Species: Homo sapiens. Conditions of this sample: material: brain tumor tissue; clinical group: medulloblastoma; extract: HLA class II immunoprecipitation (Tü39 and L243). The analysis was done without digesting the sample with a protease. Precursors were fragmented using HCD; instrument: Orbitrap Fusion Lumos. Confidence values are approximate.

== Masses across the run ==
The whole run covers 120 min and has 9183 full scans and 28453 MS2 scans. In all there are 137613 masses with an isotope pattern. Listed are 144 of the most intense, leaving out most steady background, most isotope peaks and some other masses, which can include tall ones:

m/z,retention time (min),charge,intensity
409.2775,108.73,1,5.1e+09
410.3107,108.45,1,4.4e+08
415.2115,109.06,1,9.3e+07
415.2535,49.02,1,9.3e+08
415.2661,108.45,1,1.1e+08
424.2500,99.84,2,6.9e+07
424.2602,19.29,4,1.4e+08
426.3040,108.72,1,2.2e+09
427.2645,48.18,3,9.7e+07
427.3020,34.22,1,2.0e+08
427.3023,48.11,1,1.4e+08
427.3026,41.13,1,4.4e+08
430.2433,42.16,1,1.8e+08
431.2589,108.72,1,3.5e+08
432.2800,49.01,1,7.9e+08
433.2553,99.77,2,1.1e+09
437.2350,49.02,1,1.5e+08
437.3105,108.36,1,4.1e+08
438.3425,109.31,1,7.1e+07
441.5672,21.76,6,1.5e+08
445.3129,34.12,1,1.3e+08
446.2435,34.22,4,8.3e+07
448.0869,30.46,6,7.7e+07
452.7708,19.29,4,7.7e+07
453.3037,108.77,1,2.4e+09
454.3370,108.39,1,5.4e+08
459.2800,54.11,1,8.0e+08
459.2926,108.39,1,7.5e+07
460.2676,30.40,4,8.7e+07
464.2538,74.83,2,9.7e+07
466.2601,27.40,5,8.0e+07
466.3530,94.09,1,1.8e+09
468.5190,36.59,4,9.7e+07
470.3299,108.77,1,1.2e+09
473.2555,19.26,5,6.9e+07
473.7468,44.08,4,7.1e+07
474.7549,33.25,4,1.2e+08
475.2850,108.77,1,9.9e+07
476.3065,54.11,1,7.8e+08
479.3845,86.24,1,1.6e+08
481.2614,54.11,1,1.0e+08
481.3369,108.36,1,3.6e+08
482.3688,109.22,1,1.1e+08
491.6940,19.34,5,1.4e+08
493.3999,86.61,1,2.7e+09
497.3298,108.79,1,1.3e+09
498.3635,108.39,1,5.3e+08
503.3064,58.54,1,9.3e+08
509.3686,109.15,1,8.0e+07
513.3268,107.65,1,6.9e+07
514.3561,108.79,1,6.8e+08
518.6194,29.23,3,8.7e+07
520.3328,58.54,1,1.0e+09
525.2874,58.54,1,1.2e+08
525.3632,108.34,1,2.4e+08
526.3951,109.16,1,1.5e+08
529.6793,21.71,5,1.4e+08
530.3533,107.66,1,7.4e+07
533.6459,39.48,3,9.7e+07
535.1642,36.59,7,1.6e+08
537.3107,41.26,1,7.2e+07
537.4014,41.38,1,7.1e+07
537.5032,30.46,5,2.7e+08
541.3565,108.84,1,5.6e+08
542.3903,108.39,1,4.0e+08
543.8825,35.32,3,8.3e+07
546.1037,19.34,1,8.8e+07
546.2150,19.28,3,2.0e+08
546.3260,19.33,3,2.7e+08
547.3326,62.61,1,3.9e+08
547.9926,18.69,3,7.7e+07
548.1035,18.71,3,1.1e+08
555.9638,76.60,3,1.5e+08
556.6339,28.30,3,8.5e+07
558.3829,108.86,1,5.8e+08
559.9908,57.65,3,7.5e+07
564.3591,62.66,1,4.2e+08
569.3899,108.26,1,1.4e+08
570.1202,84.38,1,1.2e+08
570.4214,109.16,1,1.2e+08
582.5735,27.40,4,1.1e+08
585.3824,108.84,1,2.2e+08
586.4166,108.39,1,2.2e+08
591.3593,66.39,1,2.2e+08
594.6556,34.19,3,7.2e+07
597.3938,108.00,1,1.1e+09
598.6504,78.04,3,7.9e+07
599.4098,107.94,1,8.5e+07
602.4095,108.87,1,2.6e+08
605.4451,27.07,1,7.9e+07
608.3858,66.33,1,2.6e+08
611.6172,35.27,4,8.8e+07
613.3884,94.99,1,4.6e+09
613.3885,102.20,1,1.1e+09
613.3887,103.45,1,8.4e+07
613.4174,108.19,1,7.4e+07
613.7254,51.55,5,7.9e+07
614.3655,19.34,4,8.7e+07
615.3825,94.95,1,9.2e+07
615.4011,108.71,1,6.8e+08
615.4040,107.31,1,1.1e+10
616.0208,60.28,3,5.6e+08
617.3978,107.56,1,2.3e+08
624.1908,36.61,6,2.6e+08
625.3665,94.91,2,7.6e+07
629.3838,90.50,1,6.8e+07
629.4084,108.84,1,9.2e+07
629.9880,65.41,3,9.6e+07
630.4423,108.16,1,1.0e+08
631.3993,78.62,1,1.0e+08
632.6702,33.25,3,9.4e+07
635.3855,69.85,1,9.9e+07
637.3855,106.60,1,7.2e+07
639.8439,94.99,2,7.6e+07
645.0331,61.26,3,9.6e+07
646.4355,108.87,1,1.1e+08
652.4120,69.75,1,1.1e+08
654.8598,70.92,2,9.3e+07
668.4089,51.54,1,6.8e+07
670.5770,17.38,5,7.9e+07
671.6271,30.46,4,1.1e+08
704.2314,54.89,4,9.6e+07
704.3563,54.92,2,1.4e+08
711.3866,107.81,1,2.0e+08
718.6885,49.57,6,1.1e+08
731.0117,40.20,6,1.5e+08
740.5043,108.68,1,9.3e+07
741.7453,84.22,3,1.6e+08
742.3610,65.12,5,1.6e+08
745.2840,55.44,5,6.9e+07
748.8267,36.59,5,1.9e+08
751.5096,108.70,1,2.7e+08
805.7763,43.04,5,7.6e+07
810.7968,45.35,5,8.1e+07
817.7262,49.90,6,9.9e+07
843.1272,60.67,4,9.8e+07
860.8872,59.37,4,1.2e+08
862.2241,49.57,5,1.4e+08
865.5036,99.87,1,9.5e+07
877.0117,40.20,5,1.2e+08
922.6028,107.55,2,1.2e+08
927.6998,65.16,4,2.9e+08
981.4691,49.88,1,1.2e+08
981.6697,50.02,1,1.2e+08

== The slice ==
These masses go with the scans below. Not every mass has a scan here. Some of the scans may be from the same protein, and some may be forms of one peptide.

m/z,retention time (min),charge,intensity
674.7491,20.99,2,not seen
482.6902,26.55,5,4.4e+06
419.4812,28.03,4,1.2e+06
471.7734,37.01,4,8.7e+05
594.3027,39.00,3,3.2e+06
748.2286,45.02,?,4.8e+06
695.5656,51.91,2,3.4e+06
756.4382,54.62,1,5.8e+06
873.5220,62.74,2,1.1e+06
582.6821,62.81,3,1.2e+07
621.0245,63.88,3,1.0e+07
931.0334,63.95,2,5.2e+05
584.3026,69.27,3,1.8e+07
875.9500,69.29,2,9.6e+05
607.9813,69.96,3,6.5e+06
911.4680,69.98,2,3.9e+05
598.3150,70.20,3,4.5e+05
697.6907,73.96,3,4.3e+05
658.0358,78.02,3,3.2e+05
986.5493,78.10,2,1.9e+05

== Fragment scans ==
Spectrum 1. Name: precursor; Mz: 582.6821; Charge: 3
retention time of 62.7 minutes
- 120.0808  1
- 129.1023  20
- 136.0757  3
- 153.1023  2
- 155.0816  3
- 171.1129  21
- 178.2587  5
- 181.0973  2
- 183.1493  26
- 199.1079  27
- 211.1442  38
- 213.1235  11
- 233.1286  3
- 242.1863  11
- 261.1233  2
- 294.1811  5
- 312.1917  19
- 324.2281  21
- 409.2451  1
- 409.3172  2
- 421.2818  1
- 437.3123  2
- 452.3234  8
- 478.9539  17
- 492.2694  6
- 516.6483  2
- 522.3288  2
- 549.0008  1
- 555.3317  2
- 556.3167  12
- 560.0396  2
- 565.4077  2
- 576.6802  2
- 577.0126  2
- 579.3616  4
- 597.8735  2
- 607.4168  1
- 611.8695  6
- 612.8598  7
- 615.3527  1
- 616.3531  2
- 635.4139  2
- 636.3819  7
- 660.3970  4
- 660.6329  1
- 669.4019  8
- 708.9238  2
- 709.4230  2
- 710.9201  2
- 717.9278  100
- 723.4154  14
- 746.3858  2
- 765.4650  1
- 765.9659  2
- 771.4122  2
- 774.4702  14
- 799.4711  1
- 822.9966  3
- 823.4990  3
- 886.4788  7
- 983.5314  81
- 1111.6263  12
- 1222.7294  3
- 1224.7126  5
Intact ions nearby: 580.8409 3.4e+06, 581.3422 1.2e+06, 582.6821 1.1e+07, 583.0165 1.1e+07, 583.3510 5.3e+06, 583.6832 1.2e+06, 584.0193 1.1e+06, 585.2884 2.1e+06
Annotation: y2+ +PP (213.1235), y5+ +PRL (579.3616), y6+ +G (636.3819), y7+ +S (723.4154), y8+ +Y (886.4788), y9+ +P (983.5314), y9++ (492.2694), y10+ +K (1111.6263), y10++ (556.3167), y11+ +I (1224.7126), y11++ (612.8598), y12++ +L (669.4019), y13++ +P (717.9278), y13+++ (478.9539), y14++ +L (774.4702), y14+++ (516.6483), y15++ +P (822.9966), y15+++ (549.0008), b2+ +TP (199.1079), b3+ +L (312.1917), b4+ +P (409.2451), b5+ +L (522.3288), b6+ +I (635.4139), b13++ (710.9201), y12-H2O++ (660.3970), y13-H2O++ (708.9238), y14-H2O++ (765.4650), b2-H2O+ (181.0973), b3-H2O+ (294.1811), a2+ (171.1129), a6+ (607.4168), p-H2O+++ (576.6802), p-NH3+++ (577.0126), GP internal (155.0816), PL-CO internal (183.1493), PL internal (211.1442), PY-CO internal (233.1286), IK internal (242.1863), PY internal (261.1233), LPL internal (324.2281), PLPL internal (421.2818), LPLI internal (437.3123), PLIK internal (452.3234), imm. Y (136.0757), y13-H2O++ 13C (709.4230), y14-H2O++ 13C (765.9659), y15++ 13C (823.4990)
Proposed peptide: TPLPLIKPYSGPRLPP
How sure: 99%

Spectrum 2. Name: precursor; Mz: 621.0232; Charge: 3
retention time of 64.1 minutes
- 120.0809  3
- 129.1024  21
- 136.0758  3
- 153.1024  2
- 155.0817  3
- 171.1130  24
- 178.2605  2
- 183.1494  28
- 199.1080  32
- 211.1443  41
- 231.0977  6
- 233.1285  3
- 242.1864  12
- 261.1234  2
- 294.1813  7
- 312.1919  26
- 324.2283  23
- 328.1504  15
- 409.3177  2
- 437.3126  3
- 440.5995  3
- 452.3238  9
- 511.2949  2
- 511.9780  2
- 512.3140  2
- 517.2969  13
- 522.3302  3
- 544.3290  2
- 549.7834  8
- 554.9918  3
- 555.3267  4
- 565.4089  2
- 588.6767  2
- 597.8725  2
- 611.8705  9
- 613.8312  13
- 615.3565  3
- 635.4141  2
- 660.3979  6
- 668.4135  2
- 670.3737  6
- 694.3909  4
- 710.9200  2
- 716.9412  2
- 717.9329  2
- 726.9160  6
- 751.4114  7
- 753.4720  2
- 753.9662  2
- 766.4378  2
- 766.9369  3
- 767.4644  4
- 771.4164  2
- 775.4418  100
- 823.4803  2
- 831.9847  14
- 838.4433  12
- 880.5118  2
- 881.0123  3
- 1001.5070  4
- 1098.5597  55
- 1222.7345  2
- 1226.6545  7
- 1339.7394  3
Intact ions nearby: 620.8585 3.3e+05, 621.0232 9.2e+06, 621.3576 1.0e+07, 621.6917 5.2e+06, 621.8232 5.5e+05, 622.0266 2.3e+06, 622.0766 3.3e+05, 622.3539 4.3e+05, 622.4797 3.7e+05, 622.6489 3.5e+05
Relative to scan 1, the neutral mass is about 115.02 Da heavier. Shared peaks include scan 1's b2+, b3+, b5+, b6+ and b13++. Shifted by that mass: scan 1's y2+ to 328.1504 (y3+ here), y5+ to 694.3909 (y6+ here), y6+ to 751.4114 (y7+ here), y7+ to 838.4433 (y8+ here), y8+ to 1001.5070 (y9+ here).
Annotation: y2+ +PD (231.0977), y3+ +P (328.1504), y6+ +PRL (694.3909), y7+ +G (751.4114), y8+ +S (838.4433), y9+ +Y (1001.5070), y10+ +P (1098.5597), y10++ (549.7834), y11+ +K (1226.6545), y11++ (613.8312), y12+ +I (1339.7394), y12++ (670.3737), y13++ +L (726.9160), y14++ +P (775.4418), y14+++ (517.2969), y15++ +L (831.9847), y15+++ (554.9918), y16++ +P (880.5118), b2+ +TP (199.1080), b3+ +L (312.1919), b5+ +PL (522.3302), b6+ +I (635.4141), b9++ +KPY (512.3140), b13++ (710.9200), b14++ +L (767.4644), y14-H2O++ (766.4378), b3-H2O+ (294.1813), a2+ (171.1130), GP internal (155.0817), PL-CO internal (183.1494), PL internal (211.1443), PY-CO internal (233.1285), IK internal (242.1864), PY internal (261.1234), LPL internal (324.2283), LPLI internal (437.3126), PLIK internal (452.3238), imm. Y (136.0758), y15+++ 13C (555.3267), y14-H2O++ 13C (766.9369), y16++ 13C (881.0123)
Proposed peptide: TPLPLIKPYSGPRLPPD
How sure: 99%

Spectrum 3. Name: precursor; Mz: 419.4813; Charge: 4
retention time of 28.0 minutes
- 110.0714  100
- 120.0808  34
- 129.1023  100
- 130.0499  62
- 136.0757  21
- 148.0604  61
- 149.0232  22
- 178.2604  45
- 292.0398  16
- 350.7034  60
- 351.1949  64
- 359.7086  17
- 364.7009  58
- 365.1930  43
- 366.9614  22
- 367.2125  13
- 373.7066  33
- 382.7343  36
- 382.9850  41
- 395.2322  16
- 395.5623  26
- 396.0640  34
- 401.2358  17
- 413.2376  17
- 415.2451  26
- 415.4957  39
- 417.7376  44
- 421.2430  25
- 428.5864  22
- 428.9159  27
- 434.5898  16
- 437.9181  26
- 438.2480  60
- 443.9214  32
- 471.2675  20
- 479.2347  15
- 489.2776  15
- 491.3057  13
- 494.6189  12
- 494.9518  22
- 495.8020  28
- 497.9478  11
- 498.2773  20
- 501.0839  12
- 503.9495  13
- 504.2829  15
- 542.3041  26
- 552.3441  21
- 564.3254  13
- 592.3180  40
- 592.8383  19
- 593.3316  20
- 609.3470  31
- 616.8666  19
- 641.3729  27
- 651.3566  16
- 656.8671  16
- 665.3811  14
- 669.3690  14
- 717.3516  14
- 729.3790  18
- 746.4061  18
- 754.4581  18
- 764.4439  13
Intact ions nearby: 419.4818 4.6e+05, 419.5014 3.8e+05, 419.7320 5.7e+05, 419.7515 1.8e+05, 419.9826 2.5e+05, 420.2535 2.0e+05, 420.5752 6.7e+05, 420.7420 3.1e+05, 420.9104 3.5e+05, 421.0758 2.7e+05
Annotation: y1+ +E (148.0604), y6+ (717.3516), b5+ (609.3470), b6+ +H (746.4061), b6++ (373.7066), b10+++ (401.2358), b11++ +Q (665.3811), b11+++ (443.9214), y1-H2O+ (130.0499), b3-NH3+ (365.1930), b4-NH3+ (479.2347), b5-NH3+ (592.3180), b6-NH3+ (729.3790), b6-H2O++ (364.7009), b7-H2O++ (421.2430), b8-NH3++ (471.2675), b10-NH3++ (592.8383), b11-NH3++ (656.8671), imm. H (110.0714)
Proposed peptide: QPRNLHLVSRQPTE
How sure: 90%

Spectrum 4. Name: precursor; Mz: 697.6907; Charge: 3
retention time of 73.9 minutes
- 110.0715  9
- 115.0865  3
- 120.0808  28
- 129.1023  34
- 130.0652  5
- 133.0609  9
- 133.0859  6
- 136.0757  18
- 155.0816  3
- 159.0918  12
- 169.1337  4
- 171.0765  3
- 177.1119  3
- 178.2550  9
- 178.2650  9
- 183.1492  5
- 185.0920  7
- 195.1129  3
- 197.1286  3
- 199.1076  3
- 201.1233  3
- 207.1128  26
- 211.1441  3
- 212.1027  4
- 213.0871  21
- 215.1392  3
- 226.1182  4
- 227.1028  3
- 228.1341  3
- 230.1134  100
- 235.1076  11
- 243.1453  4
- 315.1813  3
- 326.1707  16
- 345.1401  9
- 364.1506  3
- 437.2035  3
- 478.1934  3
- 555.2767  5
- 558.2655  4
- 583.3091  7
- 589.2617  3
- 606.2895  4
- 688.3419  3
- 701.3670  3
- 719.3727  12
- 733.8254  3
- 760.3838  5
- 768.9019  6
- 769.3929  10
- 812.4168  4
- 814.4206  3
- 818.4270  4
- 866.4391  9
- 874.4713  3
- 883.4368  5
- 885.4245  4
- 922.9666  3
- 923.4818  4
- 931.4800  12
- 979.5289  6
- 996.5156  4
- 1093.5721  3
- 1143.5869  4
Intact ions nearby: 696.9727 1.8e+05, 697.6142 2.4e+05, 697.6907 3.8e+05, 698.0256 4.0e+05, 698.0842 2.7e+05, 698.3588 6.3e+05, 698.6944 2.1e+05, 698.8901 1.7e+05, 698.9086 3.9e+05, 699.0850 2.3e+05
Annotation: y1+ +N (133.0609), y2+ +P (230.1134), y3+ +D (345.1401), y5+ +PL (555.2767), y7+ +KE (812.4168), b2+ +SF (235.1076), b3+ +E (364.1506), b4+ +N (478.1934), b5+ +K (606.2895), b6+ +I (719.3727), b7+ +F (866.4391), b8+ +L (979.5289), b9+ +N (1093.5721), b12++ +WKE (768.9019), b15++ +PLD (931.4800), y2-H2O+ (212.1027), y2-NH3+ (213.0871), b5-NH3+ (589.2617), b6-H2O+ (701.3670), b12-NH3++ (760.3838), b15-NH3++ (922.9666), a2+ (207.1128), PL-CO internal (183.1492), EP-CO internal (199.1076), PL internal (211.1441), EP internal (227.1028), LN internal (228.1341), NK internal (243.1453), WK internal (315.1813), PLD internal (326.1707), NWKE internal (558.2655), imm. F (120.0808), imm. W (159.0918)
Proposed peptide: SFENKIFLNWKEPLDPN
How sure: 99%

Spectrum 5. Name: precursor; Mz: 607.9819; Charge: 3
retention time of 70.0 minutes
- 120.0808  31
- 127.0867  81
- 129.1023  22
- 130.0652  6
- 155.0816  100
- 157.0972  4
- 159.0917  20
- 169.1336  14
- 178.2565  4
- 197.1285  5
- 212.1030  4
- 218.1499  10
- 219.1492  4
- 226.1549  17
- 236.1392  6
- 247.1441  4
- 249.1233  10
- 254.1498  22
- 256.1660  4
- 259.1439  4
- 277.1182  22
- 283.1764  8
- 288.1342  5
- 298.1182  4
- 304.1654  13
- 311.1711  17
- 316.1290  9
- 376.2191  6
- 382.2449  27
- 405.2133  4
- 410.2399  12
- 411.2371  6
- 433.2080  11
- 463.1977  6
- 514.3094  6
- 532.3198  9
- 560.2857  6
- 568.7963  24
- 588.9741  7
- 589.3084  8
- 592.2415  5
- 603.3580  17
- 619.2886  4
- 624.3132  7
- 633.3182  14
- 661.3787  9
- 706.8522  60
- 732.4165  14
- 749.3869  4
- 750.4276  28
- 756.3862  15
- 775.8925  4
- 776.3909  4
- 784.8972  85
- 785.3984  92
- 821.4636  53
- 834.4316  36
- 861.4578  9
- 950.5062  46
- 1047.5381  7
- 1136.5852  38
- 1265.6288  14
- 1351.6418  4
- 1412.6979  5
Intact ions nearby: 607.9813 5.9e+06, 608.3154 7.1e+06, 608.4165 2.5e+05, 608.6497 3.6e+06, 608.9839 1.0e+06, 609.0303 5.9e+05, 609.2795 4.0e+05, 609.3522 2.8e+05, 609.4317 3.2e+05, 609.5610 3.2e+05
Annotation: y2+ +KA (218.1499), y4+ +GT (376.2191), y5+ +R (532.3198), y6+ +A (603.3580), y7+ +F (750.4276), y8+ +A (821.4636), y8++ (411.2371), y9+ +E (950.5062), y10+ +W (1136.5852), y10++ (568.7963), y11+ +E (1265.6288), y11++ (633.3182), y12+ +F (1412.6979), y12++ (706.8522), y13++ +V (756.3862), y14++ +G (784.8972), y15++ +V (834.4316), y16+++ +P (588.9741), b2+ +GP (155.0816), b3+ +V (254.1498), b4+ +G (311.1711), b5+ +V (410.2399), y5-H2O+ (514.3094), y7-H2O+ (732.4165), y10-NH3++ (560.2857), y11-H2O++ (624.3132), y14-H2O++ (775.8925), y14-NH3++ (776.3909), b3-H2O+ (236.1392), a2+ (127.0867), a3+ (226.1549), a4+ (283.1764), a5+ (382.2449), VG-CO internal (129.1023), VG internal (157.0972), PV-CO internal (169.1336), PV internal (197.1285), VF-CO internal (219.1492), VF internal (247.1441), FE-CO internal (249.1233), VGV internal (256.1660), FE internal (277.1182), EW-CO internal (288.1342), EW-H2O internal (298.1182), GVF internal (304.1654), EW internal (316.1290), GVFE internal (433.2080), FEW internal (463.1977), FEWE internal (592.2415), imm. F (120.0808), imm. W (159.0917), y16+++ 13C (589.3084), y14++ 13C (785.3984)
Proposed peptide: GPVGVFEWEAFARGTKA
How sure: 99%

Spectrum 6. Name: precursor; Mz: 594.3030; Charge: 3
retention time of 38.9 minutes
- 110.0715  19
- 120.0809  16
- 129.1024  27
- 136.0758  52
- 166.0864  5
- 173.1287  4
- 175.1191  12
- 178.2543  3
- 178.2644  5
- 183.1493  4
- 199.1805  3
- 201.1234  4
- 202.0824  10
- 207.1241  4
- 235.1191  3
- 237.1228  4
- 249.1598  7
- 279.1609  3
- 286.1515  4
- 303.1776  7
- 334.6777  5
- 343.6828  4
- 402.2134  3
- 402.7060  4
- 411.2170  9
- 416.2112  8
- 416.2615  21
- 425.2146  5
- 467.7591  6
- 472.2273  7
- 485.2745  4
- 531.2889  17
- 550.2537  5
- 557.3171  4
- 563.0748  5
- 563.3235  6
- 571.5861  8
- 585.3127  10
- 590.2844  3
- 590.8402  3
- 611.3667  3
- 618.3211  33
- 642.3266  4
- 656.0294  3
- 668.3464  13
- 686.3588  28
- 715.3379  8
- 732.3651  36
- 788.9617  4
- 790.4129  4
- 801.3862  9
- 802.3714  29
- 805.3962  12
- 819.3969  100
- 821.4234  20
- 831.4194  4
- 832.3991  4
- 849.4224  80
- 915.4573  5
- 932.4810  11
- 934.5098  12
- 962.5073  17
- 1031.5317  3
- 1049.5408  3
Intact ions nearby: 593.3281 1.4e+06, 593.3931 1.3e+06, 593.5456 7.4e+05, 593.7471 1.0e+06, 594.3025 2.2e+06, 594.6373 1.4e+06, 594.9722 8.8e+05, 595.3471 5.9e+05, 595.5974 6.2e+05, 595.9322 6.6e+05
Annotation: y1+ +R (175.1191), y2+ +Q (303.1776), y3+ +L (416.2615), y4+ +D (531.2889), y5+ +S (618.3211), y6+ +N (732.3651), y7+ +S (819.3969), y8+ +I (932.4810), y13++ (790.4129), b2+ +SN (202.0824), b4+ +NR (472.2273), b5+ +I (585.3127), b6+ +T (686.3588), b6++ (343.6828), b7+ +Y (849.4224), b7++ (425.2146), b8+ +I (962.5073), b9+ +S (1049.5408), y2-NH3+ (286.1515), y6-NH3+ (715.3379), y7-H2O+ (801.3862), y7-NH3+ (802.3714), y8-NH3+ (915.4573), y10-NH3++ (590.2844), b6-H2O+ (668.3464), b6-H2O++ (334.6777), b7-H2O+ (831.4194), b7-NH3+ (832.3991), b7-H2O++ (416.2112), b9-H2O+ (1031.5317), a5+ (557.3171), a7+ (821.4234), a8+ (934.5098), IS-CO internal (173.1287), IS internal (201.1234), imm. Y (136.0758)
Proposed peptide: SNNRITYISNSDLQR
How sure: 99%

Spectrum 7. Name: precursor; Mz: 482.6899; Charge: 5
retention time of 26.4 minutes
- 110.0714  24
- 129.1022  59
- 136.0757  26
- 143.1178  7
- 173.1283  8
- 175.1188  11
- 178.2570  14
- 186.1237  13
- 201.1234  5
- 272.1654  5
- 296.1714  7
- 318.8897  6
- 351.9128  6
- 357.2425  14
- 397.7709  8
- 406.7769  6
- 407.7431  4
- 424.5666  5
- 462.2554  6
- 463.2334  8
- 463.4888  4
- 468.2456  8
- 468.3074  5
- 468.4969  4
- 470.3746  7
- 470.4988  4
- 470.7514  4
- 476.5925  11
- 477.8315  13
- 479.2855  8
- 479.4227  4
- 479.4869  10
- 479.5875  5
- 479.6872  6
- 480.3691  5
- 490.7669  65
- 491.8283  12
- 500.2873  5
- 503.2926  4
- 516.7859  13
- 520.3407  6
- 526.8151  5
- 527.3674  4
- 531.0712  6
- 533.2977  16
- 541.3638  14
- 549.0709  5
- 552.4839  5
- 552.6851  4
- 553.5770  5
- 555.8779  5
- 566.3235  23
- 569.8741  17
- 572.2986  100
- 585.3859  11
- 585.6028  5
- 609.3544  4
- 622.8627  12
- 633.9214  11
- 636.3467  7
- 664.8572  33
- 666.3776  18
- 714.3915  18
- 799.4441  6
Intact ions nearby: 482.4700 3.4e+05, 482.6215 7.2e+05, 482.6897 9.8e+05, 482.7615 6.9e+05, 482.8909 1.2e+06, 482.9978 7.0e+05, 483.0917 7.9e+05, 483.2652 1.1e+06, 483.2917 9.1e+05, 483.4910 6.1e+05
Annotation: y1+ +R (175.1188), y5+ (503.2926), y8++ +TRY (462.2554), y9++ +G (490.7669), y10++ +Y (572.2986), y11++ +K (636.3467), y11+++ (424.5666), y12++ +G (664.8572), y13++ +V (714.3915), y13+++ (476.5925), y15++ +GI (799.4441), y15+++ (533.2977), y16+++ +V (566.3235), b5+ (585.3859), b6++ +K (357.2425), b7++ +V (406.7769), b9++ +GI (491.8283), b10++ +V (541.3638), b11++ +G (569.8741), b12++ +K (633.9214), b7-H2O++ (397.7709), p-NH3^5 (479.2855), SL-CO internal (173.1283), GK internal (186.1237), SL internal (201.1234), imm. Y (136.0757), p-NH3^5 13C (479.4869), p-NH3^5 13C2 (479.6872)
Proposed peptide: AKRTKKVGIVGKYGTRYGASLR
How sure: 99%

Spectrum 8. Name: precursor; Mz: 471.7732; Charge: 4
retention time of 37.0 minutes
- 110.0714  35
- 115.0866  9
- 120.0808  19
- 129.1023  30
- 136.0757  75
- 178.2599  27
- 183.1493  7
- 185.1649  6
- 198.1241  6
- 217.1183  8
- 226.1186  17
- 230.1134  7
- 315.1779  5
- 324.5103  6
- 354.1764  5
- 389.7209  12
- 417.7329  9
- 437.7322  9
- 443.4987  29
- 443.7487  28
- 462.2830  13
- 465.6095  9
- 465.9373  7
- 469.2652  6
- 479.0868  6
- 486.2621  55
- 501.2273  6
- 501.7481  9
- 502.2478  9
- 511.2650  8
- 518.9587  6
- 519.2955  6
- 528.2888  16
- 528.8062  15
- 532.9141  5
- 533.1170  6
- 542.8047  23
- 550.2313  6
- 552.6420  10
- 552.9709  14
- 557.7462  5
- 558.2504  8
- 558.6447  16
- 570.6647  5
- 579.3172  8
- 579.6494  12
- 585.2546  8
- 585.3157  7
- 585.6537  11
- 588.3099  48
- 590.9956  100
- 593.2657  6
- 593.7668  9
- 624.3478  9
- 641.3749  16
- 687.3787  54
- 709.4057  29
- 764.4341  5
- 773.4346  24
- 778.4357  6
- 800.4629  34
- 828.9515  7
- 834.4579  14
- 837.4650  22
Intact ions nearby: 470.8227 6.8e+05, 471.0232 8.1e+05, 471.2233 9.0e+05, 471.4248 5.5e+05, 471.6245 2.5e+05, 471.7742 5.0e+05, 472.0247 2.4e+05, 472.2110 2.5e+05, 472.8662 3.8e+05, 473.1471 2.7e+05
Annotation: y2+ +PT (217.1183), y5+ +SRQ (588.3099), y6+ +V (687.3787), y7+ +L (800.4629), y8++ +H (469.2652), y12++ (709.4057), y13++ +Q (773.4346), y14++ +Q (837.4650), y14+++ (558.6447), y15+++ +P (590.9956), y15++++ (443.4987), b7+ (834.4579), b7++ (417.7329), b9++ +LH (542.8047), y13-H2O++ (764.4341), y14-NH3++ (828.9515), a2+ (183.1493), PQ-CO internal (198.1241), PQ internal (226.1186), PQQ internal (354.1764), imm. H (110.0714), y15++++ 13C (443.7487)
Proposed peptide: LPQQPRNLHLVSRQPT
How sure: 90%

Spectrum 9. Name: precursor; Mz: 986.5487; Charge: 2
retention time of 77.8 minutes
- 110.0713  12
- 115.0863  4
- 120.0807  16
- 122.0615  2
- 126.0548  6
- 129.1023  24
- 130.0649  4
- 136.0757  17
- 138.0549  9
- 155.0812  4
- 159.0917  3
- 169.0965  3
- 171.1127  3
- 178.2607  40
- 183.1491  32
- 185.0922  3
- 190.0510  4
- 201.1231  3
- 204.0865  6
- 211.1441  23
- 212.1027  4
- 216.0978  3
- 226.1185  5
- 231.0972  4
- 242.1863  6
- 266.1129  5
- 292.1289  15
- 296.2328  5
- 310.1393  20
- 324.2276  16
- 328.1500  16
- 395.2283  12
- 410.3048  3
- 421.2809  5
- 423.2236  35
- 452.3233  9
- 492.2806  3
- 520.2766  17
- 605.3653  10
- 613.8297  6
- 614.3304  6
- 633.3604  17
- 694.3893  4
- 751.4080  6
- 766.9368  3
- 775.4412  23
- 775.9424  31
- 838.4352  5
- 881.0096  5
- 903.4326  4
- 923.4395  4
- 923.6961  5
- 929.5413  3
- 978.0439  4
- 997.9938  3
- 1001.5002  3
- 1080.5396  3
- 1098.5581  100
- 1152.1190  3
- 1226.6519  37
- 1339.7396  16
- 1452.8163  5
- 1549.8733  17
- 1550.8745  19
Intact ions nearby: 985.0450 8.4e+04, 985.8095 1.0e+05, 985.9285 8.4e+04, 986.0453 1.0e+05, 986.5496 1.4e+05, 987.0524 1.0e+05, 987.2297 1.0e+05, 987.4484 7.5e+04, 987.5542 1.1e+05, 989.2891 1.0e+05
Compared with scan 2, this peptide measures about 111.04 Da heavier. Shared peaks include that scan's y7+, y8+, y9+, y10+, y11+, y11++, y12+ and y14++. Shifted by that mass: scan 2's b2+ to 310.1393 (b3+ here), b3+ to 423.2236 (b4+ here), b5+ to 633.3604 (b6+ here).
Annotation: y2+ +PD (231.0972), y3+ +P (328.1500), y6+ +PRL (694.3893), y7+ +G (751.4080), y8+ +S (838.4352), y9+ +Y (1001.5002), y10+ +P (1098.5581), y11+ +K (1226.6519), y11++ (613.8297), y12+ +I (1339.7396), y13+ +L (1452.8163), y14+ +P (1549.8733), y14++ (775.4412), b3+ +(pyro)-QTP (310.1393), b4+ +L (423.2236), b5+ +P (520.2766), b6+ +L (633.3604), y10-H2O+ (1080.5396), b3-H2O+ (292.1289), a2+ (185.0922), a4+ (395.2283), a5+ (492.2806), a6+ (605.3653), p-NH3++ (978.0439), GP internal (155.0812), PL-CO internal (183.1491), PL internal (211.1441), IK internal (242.1863), LPL internal (324.2276), PLPL internal (421.2809), PLIK internal (452.3233), imm. Y (136.0757), y11++ 13C (614.3304), y14++ 13C (775.9424), y14+ 13C (1550.8745)
Proposed peptide: (pyro)-QTPLPLIKPYSGPRLPPD
How sure: 99%

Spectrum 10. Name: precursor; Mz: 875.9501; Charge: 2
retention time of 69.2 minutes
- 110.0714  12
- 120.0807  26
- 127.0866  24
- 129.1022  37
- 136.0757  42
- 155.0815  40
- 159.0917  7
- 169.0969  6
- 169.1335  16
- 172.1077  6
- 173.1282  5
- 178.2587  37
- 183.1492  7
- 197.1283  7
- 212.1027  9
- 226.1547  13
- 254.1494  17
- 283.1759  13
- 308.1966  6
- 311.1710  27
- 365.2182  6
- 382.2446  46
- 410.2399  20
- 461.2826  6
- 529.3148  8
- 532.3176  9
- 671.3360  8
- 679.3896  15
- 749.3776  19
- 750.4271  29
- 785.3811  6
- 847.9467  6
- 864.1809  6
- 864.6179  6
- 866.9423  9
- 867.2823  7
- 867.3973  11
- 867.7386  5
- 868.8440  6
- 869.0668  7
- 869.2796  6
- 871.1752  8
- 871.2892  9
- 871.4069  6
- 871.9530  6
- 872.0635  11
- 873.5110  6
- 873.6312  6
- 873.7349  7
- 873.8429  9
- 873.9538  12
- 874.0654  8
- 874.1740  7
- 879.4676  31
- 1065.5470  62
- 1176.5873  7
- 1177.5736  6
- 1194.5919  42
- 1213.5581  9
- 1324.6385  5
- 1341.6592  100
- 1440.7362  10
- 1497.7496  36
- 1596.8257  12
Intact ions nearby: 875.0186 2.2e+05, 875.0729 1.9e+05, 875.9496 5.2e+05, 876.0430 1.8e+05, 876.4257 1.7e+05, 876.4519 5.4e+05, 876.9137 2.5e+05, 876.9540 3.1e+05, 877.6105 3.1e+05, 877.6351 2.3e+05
Relative to scan 5, this peptide measures about 71.04 Da lighter. Shared peaks include scan 5's b2+, b3+, b4+ and b5+. Shifted by that mass: that scan's y5+ to 461.2826 (y4+ here), y6+ to 532.3176 (y5+ here), y7+ to 679.3896 (y6+ here), y8+ to 750.4271 (y7+ here), y9+ to 879.4676 (y8+ here).
Annotation: y4+ (461.2826), y5+ +A (532.3176), y6+ +F (679.3896), y7+ +A (750.4271), y8+ +E (879.4676), y9+ +W (1065.5470), y10+ +E (1194.5919), y11+ +F (1341.6592), y11++ (671.3360), y12+ +V (1440.7362), y13+ +G (1497.7496), y13++ (749.3776), y14+ +V (1596.8257), b2+ +GP (155.0815), b3+ +V (254.1494), b4+ +G (311.1710), b5+ +V (410.2399), y1-H2O+ (129.1022), y10-H2O+ (1176.5873), y10-NH3+ (1177.5736), y11-NH3+ (1324.6385), a2+ (127.0866), a3+ (226.1547), a4+ (283.1759), a5+ (382.2446), p-H2O++ (866.9423), PV-CO internal (169.1335), PV internal (197.1283), imm. F (120.0807), imm. W (159.0917)
Proposed peptide: GPVGVFEWEAFARGTK
How sure: 99%

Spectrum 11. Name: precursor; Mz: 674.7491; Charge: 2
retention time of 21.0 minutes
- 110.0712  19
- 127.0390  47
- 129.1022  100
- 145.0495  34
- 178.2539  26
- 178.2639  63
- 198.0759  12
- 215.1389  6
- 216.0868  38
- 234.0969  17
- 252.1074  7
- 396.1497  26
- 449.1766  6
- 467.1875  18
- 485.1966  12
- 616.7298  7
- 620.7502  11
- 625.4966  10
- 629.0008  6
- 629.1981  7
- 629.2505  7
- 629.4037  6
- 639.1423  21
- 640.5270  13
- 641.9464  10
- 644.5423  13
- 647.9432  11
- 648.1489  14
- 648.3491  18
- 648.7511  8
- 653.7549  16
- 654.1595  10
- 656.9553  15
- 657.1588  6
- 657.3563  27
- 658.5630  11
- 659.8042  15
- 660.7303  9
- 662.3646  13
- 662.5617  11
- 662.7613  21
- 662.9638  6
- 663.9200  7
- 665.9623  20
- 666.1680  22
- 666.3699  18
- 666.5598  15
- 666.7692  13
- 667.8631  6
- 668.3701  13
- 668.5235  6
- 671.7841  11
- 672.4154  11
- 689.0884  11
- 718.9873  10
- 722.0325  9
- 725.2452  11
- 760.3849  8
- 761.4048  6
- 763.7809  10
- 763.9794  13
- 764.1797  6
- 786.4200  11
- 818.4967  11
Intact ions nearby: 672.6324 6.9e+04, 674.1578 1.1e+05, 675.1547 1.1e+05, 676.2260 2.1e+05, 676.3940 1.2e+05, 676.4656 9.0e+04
Annotation: -
Proposed peptide: not identified

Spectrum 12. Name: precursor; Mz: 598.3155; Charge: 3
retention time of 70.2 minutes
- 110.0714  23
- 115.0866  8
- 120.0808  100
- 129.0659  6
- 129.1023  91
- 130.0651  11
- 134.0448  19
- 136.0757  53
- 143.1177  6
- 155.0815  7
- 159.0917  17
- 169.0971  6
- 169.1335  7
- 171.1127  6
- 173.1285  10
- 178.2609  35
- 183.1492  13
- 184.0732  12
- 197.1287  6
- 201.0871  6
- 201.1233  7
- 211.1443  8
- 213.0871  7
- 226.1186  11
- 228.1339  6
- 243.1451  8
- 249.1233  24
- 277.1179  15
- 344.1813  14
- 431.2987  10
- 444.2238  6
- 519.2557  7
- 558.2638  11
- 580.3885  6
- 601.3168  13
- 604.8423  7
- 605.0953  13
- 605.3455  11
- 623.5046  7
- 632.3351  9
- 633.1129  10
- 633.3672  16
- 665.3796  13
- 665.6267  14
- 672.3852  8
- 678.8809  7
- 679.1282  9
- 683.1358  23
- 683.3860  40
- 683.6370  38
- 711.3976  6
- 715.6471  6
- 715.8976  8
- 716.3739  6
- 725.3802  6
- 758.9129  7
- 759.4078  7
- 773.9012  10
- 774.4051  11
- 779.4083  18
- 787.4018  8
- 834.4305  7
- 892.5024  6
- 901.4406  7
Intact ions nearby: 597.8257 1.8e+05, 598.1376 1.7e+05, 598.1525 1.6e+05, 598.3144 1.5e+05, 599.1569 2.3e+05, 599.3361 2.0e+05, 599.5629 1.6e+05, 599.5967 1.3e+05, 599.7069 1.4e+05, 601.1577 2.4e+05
Annotation: y1+ +D (134.0448), y3+ +PL (344.1813), y5+ +KE (601.3168), y6+ +W (787.4018), y7+ +N (901.4406), y12++ (758.9129), b2+ +FE (277.1179), b4+ +NK (519.2557), b5+ +I (632.3351), b6+ +F (779.4083), b11++ (725.3802), b12++ +P (773.9012), b11-H2O++ (716.3739), a2+ (249.1233), WKE internal (444.2238), NWKE internal (558.2638), imm. F (120.0808), imm. W (159.0917), y12++ 13C (759.4078), b12++ 13C (774.4051)
Proposed peptide: FENKIFLNWKEPLD
How sure: 99%

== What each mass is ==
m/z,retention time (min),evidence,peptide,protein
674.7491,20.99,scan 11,unknown,-
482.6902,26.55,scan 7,AKRTKKVGIVGKYGTRYGASLR,RPL37A
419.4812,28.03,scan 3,QPRNLHLVSRQPTE,AXL
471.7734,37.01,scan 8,LPQQPRNLHLVSRQPT,AXL
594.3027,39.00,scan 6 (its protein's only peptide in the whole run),SNNRITYISNSDLQR,TLR2 (rests on one peptide)
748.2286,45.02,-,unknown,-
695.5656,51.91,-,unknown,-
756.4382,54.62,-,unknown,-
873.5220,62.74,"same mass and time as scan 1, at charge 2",TPLPLIKPYSGPRLPP,TAF9
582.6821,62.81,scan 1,TPLPLIKPYSGPRLPP,TAF9
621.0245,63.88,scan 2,TPLPLIKPYSGPRLPPD,TAF9
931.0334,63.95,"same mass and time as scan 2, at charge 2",TPLPLIKPYSGPRLPPD,TAF9
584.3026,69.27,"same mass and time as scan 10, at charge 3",GPVGVFEWEAFARGTK,PGK1
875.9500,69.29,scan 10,GPVGVFEWEAFARGTK,PGK1
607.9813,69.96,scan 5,GPVGVFEWEAFARGTKA,PGK1
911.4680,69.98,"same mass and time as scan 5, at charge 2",GPVGVFEWEAFARGTKA,PGK1
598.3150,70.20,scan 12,FENKIFLNWKEPLD,PTPRK
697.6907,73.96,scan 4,SFENKIFLNWKEPLDPN,PTPRK
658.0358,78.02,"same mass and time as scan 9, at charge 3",(pyro)-QTPLPLIKPYSGPRLPPD,TAF9
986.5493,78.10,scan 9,(pyro)-QTPLPLIKPYSGPRLPPD,TAF9

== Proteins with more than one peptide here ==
- Scans 1, 2 and 9: 3 peptides of Transcription initiation factor TFIID subunit 9 (TAF9, Q16594). These scans cover residues 101-118 of its 264 residues.
- Scans 3 and 8: 2 peptides of Tyrosine-protein kinase receptor UFO (AXL, P30530). These scans cover residues 224-240 of its 894 residues.
- Scans 4 and 12: 2 peptides of Receptor-type tyrosine-protein phosphatase kappa (PTPRK, Q15262). These scans cover residues 502-518 of its 1439 residues.
- Scans 5 and 10: 2 peptides of Phosphoglycerate kinase 1 (PGK1, P00558). These scans cover residues 338-354 of its 417 residues.